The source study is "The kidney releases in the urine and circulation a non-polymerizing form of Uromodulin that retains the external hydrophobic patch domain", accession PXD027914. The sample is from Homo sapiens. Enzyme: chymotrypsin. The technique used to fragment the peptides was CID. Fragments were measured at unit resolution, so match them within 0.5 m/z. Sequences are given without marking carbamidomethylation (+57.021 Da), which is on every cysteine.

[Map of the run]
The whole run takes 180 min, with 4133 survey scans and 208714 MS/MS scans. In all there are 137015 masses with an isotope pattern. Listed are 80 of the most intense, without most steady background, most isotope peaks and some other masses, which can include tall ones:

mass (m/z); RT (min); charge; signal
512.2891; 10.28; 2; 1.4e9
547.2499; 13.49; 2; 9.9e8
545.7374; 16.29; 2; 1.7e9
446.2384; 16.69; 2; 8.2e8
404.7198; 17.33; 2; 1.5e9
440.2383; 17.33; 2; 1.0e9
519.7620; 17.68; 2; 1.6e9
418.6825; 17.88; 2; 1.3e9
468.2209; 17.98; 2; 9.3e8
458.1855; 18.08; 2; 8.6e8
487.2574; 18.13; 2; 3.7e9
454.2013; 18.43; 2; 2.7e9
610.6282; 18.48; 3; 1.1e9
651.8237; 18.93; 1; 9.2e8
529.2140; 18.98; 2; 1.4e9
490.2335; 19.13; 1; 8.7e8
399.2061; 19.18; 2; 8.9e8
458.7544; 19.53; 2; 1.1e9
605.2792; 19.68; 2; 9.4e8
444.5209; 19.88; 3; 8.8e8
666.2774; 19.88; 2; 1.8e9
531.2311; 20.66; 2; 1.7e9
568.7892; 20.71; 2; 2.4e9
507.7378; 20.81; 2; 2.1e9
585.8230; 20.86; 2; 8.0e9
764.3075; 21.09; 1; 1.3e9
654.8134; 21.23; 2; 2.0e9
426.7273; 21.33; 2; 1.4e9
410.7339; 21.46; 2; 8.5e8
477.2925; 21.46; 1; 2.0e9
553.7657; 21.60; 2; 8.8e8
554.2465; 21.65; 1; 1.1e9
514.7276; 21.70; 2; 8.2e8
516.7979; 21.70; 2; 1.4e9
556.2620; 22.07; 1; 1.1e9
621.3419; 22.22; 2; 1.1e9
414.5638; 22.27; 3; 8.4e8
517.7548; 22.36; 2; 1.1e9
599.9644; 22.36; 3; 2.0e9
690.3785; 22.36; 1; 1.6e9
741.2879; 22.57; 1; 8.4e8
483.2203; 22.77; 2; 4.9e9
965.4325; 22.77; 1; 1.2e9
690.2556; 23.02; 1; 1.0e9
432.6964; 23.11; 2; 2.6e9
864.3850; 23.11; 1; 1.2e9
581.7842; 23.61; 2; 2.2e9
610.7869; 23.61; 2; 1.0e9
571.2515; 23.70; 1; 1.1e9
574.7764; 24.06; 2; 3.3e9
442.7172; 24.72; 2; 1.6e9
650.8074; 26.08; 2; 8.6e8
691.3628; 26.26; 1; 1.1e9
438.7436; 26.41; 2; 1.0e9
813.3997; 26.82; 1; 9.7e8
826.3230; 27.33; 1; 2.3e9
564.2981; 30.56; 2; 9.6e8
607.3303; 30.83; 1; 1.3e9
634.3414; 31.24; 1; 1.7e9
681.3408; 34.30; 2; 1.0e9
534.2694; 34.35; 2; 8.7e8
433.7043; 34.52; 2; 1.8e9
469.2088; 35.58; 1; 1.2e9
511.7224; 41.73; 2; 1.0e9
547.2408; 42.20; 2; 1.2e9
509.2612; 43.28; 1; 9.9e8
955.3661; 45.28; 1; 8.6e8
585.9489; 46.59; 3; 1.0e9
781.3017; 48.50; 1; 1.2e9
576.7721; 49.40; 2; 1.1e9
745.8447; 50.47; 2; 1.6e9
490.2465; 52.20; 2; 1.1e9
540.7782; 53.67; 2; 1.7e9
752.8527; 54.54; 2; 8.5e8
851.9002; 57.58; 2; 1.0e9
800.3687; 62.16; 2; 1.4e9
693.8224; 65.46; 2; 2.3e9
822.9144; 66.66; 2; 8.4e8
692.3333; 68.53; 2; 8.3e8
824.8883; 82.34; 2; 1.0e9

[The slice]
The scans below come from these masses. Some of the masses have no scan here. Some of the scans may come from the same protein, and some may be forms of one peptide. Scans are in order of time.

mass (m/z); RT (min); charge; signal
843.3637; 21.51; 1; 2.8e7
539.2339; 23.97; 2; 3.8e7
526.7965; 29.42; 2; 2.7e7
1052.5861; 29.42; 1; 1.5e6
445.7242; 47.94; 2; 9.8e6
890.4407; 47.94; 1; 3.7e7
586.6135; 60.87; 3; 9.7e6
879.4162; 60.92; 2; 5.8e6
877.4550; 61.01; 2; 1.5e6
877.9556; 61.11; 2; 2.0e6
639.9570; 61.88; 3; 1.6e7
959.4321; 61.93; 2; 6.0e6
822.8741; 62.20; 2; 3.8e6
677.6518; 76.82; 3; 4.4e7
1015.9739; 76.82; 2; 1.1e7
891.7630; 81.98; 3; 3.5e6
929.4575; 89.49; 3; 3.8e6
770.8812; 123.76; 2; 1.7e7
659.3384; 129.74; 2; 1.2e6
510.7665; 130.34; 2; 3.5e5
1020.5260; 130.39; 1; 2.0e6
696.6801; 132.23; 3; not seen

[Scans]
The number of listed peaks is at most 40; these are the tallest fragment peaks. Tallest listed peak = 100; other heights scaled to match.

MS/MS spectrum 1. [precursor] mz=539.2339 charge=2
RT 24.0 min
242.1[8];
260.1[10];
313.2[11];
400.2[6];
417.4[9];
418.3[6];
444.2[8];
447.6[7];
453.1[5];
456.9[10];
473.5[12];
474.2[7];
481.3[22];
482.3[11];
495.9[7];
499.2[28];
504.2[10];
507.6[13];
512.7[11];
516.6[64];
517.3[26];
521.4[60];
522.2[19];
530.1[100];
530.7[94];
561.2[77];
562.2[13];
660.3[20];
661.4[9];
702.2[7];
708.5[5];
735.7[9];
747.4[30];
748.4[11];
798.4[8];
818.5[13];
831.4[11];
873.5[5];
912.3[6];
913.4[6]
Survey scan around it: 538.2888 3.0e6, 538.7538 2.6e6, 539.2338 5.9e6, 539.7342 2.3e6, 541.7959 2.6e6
Top hit: DGSASVGSHNF [99%]
Protein: Collagen alpha-1(VI) chain (COL6A1, P12109)
Assigned peaks:
504.2 y4
561.2 y5
660.3 y6
747.4 y7
818.5 y8
453.1 y9(2+)
260.1 b3
517.3 b6
798.4 b9
912.3 b10
456.9 b10(2+)
444.2 y9-H2O(2+)
242.1 b3-H2O
313.2 b4-H2O
499.2 b6-H2O
530.1 precursor-H2O(2+)
562.2 y5 isotope
661.4 y6 isotope
748.4 y7 isotope

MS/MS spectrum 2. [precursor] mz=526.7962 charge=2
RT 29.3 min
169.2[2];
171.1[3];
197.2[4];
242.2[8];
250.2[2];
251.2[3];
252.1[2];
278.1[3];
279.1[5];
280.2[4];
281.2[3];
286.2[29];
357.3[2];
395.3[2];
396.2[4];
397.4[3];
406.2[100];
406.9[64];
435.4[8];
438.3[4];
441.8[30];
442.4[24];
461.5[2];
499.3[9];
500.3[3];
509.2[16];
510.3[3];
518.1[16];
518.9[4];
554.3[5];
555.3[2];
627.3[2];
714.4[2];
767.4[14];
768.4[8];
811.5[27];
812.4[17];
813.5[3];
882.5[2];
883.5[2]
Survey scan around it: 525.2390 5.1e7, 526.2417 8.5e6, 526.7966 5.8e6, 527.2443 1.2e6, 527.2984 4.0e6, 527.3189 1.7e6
Top hit: GLAPSQGRPGL [99%]
Protein: Collagen alpha-1(VI) chain (COL6A1, P12109)
Assigned peaks:
286.2 y3
442.4 y4
499.3 y5
627.3 y6
714.4 y7
811.5 y8
406.2 y8(2+)
882.5 y9
441.8 y9(2+)
242.2 b3
554.3 b6
767.4 b8
518.1 precursor-H2O(2+)
500.3 y5 isotope
555.3 b6 isotope
768.4 b8 isotope
812.4 y8 isotope
883.5 y9 isotope

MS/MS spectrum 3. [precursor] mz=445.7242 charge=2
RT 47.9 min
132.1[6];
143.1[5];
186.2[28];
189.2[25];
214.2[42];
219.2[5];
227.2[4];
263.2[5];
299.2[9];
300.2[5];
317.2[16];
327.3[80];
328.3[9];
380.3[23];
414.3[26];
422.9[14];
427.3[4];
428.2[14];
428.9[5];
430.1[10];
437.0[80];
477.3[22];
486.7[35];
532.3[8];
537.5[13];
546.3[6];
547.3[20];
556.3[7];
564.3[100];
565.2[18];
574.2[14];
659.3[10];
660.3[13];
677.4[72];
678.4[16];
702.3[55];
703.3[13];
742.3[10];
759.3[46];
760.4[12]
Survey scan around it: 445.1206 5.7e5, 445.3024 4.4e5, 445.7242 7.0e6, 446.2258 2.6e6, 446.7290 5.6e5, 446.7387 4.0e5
Top hit: NVISCQGL [99%]
Protein: Collagen alpha-1(VI) chain (COL6A1, P12109)
Assigned peaks:
132.1 y1
189.2 y2
317.2 y3
477.3 y4
564.3 y5
677.4 y6
214.2 b2
327.3 b3
414.3 b4
574.2 b5
702.3 b6
759.3 b7
547.3 y5-NH3
659.3 y6-H2O
660.3 y6-NH3
556.3 b5-H2O
742.3 b7-NH3
186.2 a2
299.2 a3 or y3-H2O
437.0 precursor-H2O(2+)
565.2 y5 isotope
678.4 y6 isotope
703.3 b6 isotope
760.4 b7 isotope

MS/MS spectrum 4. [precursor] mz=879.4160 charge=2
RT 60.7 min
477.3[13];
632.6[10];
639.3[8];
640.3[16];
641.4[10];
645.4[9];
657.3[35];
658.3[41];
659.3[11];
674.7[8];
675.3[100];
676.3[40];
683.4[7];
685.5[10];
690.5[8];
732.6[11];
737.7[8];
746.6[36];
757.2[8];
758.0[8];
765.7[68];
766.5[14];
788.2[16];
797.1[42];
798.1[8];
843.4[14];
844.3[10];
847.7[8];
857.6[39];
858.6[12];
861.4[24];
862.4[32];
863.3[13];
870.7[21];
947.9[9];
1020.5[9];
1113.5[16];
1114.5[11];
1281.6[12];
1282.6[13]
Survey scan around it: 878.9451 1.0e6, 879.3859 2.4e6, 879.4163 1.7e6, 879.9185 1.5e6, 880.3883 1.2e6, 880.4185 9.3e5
Top hit: IDKKCPDYTCPITF [99%]
Protein: Collagen alpha-1(VI) chain (COL6A1, P12109)
Assigned peaks:
477.3 y4
1113.5 y9
765.7 y12(2+)
645.4 b5
857.6 b7
1020.5 b8
1281.6 b10
746.6 b12(2+)
797.1 b13(2+)
870.7 precursor-H2O(2+)
858.6 b7 isotope
1114.5 y9 isotope

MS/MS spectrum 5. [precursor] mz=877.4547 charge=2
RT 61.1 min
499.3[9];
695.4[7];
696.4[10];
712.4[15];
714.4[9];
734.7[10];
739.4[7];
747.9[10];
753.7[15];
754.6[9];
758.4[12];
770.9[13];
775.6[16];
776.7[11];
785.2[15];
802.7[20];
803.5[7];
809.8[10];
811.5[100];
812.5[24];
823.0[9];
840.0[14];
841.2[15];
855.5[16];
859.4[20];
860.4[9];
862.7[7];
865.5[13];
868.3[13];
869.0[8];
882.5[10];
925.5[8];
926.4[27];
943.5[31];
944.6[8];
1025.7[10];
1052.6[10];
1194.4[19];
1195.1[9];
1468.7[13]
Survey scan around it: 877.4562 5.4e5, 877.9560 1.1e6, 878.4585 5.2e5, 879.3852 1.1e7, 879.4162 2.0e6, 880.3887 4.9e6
Against scan 2, the neutral mass is about 701.32 Da heavier. Shared peaks include scan 2's y5, y7, y8 and y9. Moved by the same mass: that scan's b3 to 943.5 (b9 here), b8 to 1468.7 (b14 here).
Top hit: NVISCQGLAPSQGRPGL [90%]
Protein: Collagen alpha-1(VI) chain (COL6A1, P12109)
Assigned peaks:
499.3 y5
714.4 y7
811.5 y8
882.5 y9
1052.6 y11
770.9 y15(2+)
943.5 b9
1468.7 b14
696.4 y7-H2O
865.5 y9-NH3
855.5 b8-NH3
925.5 b9-H2O
926.4 b9-NH3
868.3 precursor-H2O(2+)
812.5 y8 isotope
944.6 b9 isotope

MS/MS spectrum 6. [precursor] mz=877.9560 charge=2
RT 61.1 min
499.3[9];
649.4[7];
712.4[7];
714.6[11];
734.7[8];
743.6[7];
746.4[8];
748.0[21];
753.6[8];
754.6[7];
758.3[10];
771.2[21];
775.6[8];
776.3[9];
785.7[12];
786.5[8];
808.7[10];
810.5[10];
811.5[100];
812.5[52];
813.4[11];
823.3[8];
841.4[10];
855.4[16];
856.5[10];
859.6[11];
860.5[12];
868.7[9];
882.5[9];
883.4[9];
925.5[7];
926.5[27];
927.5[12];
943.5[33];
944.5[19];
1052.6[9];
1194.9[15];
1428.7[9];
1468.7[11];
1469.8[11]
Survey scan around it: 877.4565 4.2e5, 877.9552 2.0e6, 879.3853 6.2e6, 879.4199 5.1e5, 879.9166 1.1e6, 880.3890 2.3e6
Top hit: NVISCQGLAPSQGRPGL as its M+1 isotope [85%]
Protein: Collagen alpha-1(VI) chain (COL6A1, P12109)
Assigned peaks:
499.3 y5
811.5 y8
882.5 y9
1052.6 y11
771.2 y15(2+)
943.5 b9
1468.7 b14
855.4 b8-NH3
925.5 b9-H2O
926.5 b9-NH3
868.7 precursor-H2O(2+)
812.5 y8 isotope
856.5 b8-NH3 isotope
927.5 b9-NH3 isotope
944.5 b9 isotope
1469.8 b14 isotope

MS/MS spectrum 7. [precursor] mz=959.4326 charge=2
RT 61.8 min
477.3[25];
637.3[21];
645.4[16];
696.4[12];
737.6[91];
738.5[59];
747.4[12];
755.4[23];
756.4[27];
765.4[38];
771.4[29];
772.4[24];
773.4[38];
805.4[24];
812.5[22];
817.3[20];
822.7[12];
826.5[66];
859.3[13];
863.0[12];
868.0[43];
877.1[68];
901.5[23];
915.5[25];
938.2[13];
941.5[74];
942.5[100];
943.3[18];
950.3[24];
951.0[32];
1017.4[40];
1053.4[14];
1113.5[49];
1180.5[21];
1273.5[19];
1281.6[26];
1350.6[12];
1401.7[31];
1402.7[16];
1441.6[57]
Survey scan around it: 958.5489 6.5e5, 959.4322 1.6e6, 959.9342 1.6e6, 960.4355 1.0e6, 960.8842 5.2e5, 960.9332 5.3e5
Against scan 4, this peptide measures about 160.03 Da heavier. Recurring here: scan 4's y4, y9 and y12(2+). Shifted by that mass, divided by the ion's charge: that scan's b5 to 805.4 (b6 here), b7 to 1017.4 (b8 here), b8 to 1180.5 (b9 here), b10 to 1441.6 (b11 here), b12(2+) to 826.5 (b13(2+) here).
Top hit: CIDKKCPDYTCPITF [99%]
Protein: Collagen alpha-1(VI) chain (COL6A1, P12109)
Assigned peaks:
477.3 y4
637.3 y5
901.5 y7
1113.5 y9
1273.5 y10
1401.7 y11
765.4 y12(2+)
645.4 b5
805.4 b6
1017.4 b8
1180.5 b9
1281.6 b10
1441.6 b11
826.5 b13(2+)
877.1 b14(2+)
756.4 y12-H2O(2+)
950.3 precursor-H2O(2+)
1402.7 y11 isotope

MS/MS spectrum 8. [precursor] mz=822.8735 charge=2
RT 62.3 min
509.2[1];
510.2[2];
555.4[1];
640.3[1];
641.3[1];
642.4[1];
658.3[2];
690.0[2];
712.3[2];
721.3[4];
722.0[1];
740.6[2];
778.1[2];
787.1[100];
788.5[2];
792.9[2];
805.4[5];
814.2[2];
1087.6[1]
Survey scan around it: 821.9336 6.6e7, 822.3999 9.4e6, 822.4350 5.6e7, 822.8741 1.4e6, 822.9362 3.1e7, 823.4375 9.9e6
Top hit: none found

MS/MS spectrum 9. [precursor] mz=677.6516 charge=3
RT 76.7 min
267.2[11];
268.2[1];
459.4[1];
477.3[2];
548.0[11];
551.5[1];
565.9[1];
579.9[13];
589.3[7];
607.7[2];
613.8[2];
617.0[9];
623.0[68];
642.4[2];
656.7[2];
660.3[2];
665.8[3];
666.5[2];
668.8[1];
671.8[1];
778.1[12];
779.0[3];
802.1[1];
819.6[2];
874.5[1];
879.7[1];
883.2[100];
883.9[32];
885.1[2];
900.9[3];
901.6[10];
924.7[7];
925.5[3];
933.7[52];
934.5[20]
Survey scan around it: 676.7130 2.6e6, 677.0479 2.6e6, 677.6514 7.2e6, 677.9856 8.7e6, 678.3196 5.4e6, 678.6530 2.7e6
Compared with scan 7, this peptide measures about 113.08 Da heavier. Recurring here: that scan's y7. Moved by the same mass, divided by the ion's charge: scan 7's b13(2+) to 883.2 (b14(2+) here), b14(2+) to 933.7 (b15(2+) here).
Top hit: ICIDKKCPDYTCPITF [90%]
Protein: Collagen alpha-1(VI) chain (COL6A1, P12109)
Assigned peaks:
267.2 y2
901.6 y7
778.1 b12(2+)
883.2 b14(2+)
933.7 b15(2+)
623.0 b15(3+)
617.0 b15-H2O(3+) or b15-NH3(3+)

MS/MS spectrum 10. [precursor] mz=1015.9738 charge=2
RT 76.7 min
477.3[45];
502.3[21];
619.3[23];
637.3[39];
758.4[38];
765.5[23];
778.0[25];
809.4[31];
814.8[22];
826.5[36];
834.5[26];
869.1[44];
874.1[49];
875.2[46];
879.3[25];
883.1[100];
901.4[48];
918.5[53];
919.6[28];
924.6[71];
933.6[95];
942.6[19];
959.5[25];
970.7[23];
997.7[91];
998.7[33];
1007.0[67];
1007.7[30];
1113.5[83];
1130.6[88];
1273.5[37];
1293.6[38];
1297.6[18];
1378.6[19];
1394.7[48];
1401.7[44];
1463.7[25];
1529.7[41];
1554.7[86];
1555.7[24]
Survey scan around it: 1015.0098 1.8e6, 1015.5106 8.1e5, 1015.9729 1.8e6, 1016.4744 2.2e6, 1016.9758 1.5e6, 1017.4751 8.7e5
The same neutral mass as scan 9, at another charge and at about the same time. The peaks in common include scan 9's b12(2+), b14(2+), b15(2+) and y7.
Top hit: ICIDKKCPDYTCPITF [99%]
Protein: Collagen alpha-1(VI) chain (COL6A1, P12109)
Assigned peaks:
477.3 y4
637.3 y5
901.4 y7
1113.5 y9
1273.5 y10
1401.7 y11
1529.7 y12
765.5 y12(2+)
879.3 y14(2+)
959.5 y15(2+)
502.3 b4
758.4 b6
918.5 b7
1130.6 b9
1293.6 b10
1394.7 b11
1554.7 b12
778.0 b12(2+)
826.5 b13(2+)
883.1 b14(2+)
933.6 b15(2+)
619.3 y5-H2O
1007.0 precursor-H2O(2+)
919.6 b7 isotope
1555.7 b12 isotope

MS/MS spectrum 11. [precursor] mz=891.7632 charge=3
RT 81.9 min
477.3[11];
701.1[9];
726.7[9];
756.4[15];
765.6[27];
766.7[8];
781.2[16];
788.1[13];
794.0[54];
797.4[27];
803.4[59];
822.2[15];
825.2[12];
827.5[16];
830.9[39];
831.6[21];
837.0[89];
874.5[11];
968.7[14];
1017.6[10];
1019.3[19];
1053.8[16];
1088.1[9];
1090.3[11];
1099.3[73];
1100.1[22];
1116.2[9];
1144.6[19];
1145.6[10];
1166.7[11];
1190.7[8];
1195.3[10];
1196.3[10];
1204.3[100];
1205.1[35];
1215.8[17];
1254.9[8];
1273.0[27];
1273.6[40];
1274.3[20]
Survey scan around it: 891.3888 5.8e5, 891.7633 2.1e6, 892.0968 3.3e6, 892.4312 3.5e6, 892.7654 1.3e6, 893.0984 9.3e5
Compared with scan 10, the neutral mass is about 642.33 Da heavier. The peaks in common include that scan's y4 and y10. Shifted by that mass, divided by the ion's charge: scan 10's b4 to 1144.6 (b10 here), b12(2+) to 1099.3 (b18(2+) here), b14(2+) to 1204.3 (b20(2+) here), b15(2+) to 1254.9 (b21(2+) here).
Top hit: KN[+0.9840]VTAQICIDKKCPDYTCPITF [60%]; else KNVTAQ[+0.9840]ICIDKKCPDYTCPITF [25%]
Protein: Collagen alpha-1(VI) chain (COL6A1, P12109)
Assigned peaks for the first candidate:
477.3 y4
1273.6 y10
1215.8 y20(2+)
756.4 b7
1144.6 b10
701.1 b12(2+)
781.2 b13(2+)
968.7 b16(2+)
1019.3 b17(2+)
1099.3 b18(2+)
1204.3 b20(2+)
803.4 b20(3+)
1254.9 b21(2+)
837.0 b21(3+)
1195.3 b20-H2O(2+)
765.6 y12(2+) or b19(3+)
1145.6 b10 isotope

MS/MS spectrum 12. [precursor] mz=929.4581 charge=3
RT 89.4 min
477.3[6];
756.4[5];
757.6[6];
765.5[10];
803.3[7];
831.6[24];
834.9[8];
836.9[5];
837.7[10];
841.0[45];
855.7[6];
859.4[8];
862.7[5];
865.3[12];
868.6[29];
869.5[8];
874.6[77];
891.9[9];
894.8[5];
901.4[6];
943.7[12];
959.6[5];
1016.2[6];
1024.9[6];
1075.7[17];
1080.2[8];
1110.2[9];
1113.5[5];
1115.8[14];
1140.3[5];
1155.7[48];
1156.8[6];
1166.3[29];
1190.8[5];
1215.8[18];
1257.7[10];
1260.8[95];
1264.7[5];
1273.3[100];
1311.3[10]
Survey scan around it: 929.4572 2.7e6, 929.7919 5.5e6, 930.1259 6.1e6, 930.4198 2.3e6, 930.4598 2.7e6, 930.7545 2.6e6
Compared with scan 10, the neutral mass is about 755.42 Da heavier. The peaks in common include scan 10's y4, y7, y9, y12(2+) and y15(2+). Moved by the same mass, divided by the ion's charge: scan 10's b4 to 1257.7 (b11 here), b12(2+) to 1155.7 (b19(2+) here), b14(2+) to 1260.8 (b21(2+) here), b15(2+) to 1311.3 (b22(2+) here).
Top hit: LKN[+0.9840]VTAQICIDKKCPDYTCPITF [80%]; else LKNVTAQ[+0.9840]ICIDKKCPDYTCPITF [10%]
Protein: Collagen alpha-1(VI) chain (COL6A1, P12109)
Assigned peaks for the first candidate:
477.3 y4
901.4 y7
1113.5 y9
765.5 y12(2+)
959.6 y15(2+)
1080.2 y17(2+)
1115.8 y18(2+)
1166.3 y19(2+)
1215.8 y20(2+)
891.9 y22(3+)
756.4 b7
1257.7 b11
757.6 b13(2+)
837.7 b14(2+)
943.7 b16(2+)
1024.9 b17(2+)
1075.7 b18(2+)
1155.7 b19(2+)
1260.8 b21(2+)
841.0 b21(3+)
1311.3 b22(2+)
874.6 b22(3+)
1273.3 y21(2+) or y10

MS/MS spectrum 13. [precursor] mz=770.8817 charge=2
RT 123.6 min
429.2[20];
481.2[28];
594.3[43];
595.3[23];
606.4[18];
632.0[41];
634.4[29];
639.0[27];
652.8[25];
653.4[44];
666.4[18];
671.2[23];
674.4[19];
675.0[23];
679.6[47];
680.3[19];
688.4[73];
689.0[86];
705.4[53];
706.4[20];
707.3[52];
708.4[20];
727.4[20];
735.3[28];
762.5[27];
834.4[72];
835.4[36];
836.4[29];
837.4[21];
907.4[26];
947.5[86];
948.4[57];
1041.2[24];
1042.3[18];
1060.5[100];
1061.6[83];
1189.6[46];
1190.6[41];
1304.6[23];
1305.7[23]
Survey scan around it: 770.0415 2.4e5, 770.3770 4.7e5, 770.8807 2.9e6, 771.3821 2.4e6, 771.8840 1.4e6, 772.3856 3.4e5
Top hit: VKENYAELLEDAF [99%]
Protein: Collagen alpha-1(VI) chain (COL6A1, P12109)
Assigned peaks:
481.2 y4
594.3 y5
707.3 y6
836.4 y7
907.4 y8
634.4 b5
705.4 b6
834.4 b7
947.5 b8
1060.5 b9
1189.6 b10
1304.6 b11
652.8 b11(2+)
606.4 a5
688.4 b12(2+) or b6-NH3
706.4 b6 isotope
708.4 y6 isotope
835.4 b7 isotope
948.4 b8 isotope
1061.6 b9 isotope
1190.6 b10 isotope
1305.7 b11 isotope

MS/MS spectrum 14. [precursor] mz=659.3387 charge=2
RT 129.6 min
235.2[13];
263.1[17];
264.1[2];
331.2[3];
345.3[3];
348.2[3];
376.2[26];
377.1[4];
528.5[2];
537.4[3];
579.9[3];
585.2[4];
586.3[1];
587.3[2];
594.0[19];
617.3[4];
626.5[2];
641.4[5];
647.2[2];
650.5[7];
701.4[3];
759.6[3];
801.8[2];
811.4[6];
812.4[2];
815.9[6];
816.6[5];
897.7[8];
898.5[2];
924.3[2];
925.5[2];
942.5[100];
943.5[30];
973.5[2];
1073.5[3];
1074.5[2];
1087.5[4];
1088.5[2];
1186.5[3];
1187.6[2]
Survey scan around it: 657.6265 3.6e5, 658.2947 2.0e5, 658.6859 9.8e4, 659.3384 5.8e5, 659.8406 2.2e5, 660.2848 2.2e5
Top hit: DFIPGSDQLNVI [99%]
Protein: Collagen alpha-1(VI) chain (COL6A1, P12109)
Assigned peaks:
345.3 y3
701.4 y6
942.5 y9
263.1 b2
376.2 b3
617.3 b6
973.5 b9
1087.5 b10
1186.5 b11
235.2 a2
348.2 a3
650.5 precursor-H2O(2+)
377.1 b3 isotope
943.5 y9 isotope
1088.5 b10 isotope
1187.6 b11 isotope

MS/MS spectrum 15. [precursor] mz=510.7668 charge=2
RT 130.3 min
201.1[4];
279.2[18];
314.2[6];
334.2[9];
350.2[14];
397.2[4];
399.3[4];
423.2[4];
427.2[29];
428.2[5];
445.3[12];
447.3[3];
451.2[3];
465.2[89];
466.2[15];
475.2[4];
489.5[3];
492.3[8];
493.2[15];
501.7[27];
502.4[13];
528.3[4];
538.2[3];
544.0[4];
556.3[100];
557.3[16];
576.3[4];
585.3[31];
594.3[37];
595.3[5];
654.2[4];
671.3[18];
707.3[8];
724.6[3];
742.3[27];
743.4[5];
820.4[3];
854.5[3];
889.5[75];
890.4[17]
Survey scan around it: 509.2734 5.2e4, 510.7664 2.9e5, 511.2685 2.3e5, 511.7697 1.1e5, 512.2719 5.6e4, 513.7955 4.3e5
Top hit: AELLEDAFL [99%]
Protein: Collagen alpha-1(VI) chain (COL6A1, P12109)
Assigned peaks:
279.2 y2
350.2 y3
465.2 y4
594.3 y5
707.3 y6
820.4 y7
201.1 b2
314.2 b3
427.2 b4
556.3 b5
671.3 b6
742.3 b7
889.5 b8
447.3 y4-H2O
576.3 y5-H2O
538.2 b5-H2O
654.2 b6-NH3
399.3 a4
528.3 a5
501.7 precursor-H2O(2+)
428.2 b4 isotope
466.2 y4 isotope
557.3 b5 isotope
595.3 y5 isotope
743.4 b7 isotope
890.4 b8 isotope

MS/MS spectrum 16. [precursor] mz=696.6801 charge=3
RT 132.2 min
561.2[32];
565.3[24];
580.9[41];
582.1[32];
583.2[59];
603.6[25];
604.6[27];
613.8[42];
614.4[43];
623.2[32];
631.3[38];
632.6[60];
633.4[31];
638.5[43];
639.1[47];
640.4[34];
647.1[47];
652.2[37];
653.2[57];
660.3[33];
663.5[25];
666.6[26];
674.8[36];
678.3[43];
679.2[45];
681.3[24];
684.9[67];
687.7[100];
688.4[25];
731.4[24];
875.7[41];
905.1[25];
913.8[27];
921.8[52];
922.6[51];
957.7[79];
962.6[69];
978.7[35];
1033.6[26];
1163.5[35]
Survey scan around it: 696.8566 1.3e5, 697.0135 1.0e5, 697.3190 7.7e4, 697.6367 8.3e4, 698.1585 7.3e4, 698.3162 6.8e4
Top hit: SSPADITILLDGSASVGSHNF [90%]
Protein: Collagen alpha-1(VI) chain (COL6A1, P12109)
Assigned peaks:
561.2 y5
660.3 y6
652.2 y13(2+)
957.7 y19(2+)
905.1 b19(2+)

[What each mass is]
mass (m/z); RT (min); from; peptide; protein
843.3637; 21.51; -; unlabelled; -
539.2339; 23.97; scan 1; DGSASVGSHNF; COL6A1
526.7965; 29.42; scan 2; GLAPSQGRPGL; COL6A1
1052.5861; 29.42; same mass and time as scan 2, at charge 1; GLAPSQGRPGL; COL6A1
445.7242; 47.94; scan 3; NVISCQGL; COL6A1
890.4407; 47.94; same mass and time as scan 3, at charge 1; NVISCQGL; COL6A1
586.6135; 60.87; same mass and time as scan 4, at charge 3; IDKKCPDYTCPITF; COL6A1
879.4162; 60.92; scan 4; IDKKCPDYTCPITF; COL6A1
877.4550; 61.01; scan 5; NVISCQGLAPSQGRPGL; COL6A1
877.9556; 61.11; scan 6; NVISCQGLAPSQGRPGL as its M+1 isotope; COL6A1
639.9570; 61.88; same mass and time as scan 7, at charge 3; CIDKKCPDYTCPITF; COL6A1
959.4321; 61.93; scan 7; CIDKKCPDYTCPITF; COL6A1
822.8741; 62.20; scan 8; unlabelled; -
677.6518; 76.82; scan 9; ICIDKKCPDYTCPITF; COL6A1
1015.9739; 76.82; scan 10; ICIDKKCPDYTCPITF; COL6A1
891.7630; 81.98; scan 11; KN[+0.9840]VTAQICIDKKCPDYTCPITF (site uncertain); COL6A1
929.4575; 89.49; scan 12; LKN[+0.9840]VTAQICIDKKCPDYTCPITF (site uncertain); COL6A1
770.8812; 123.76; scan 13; VKENYAELLEDAF; COL6A1
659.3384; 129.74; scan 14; DFIPGSDQLNVI; COL6A1
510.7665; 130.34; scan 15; AELLEDAFL; COL6A1
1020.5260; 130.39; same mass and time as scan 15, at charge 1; AELLEDAFL; COL6A1
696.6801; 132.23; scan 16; SSPADITILLDGSASVGSHNF; COL6A1

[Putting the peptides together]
- Scans 1, 2, 3, 4, 5, 6, 7, 9, 10, 11, 12, 13, 14, 15 and 16: 13 peptides of Collagen alpha-1(VI) chain (COL6A1, P12109). These scans cover residues 761-786 and 789-845 of its 1028 residues.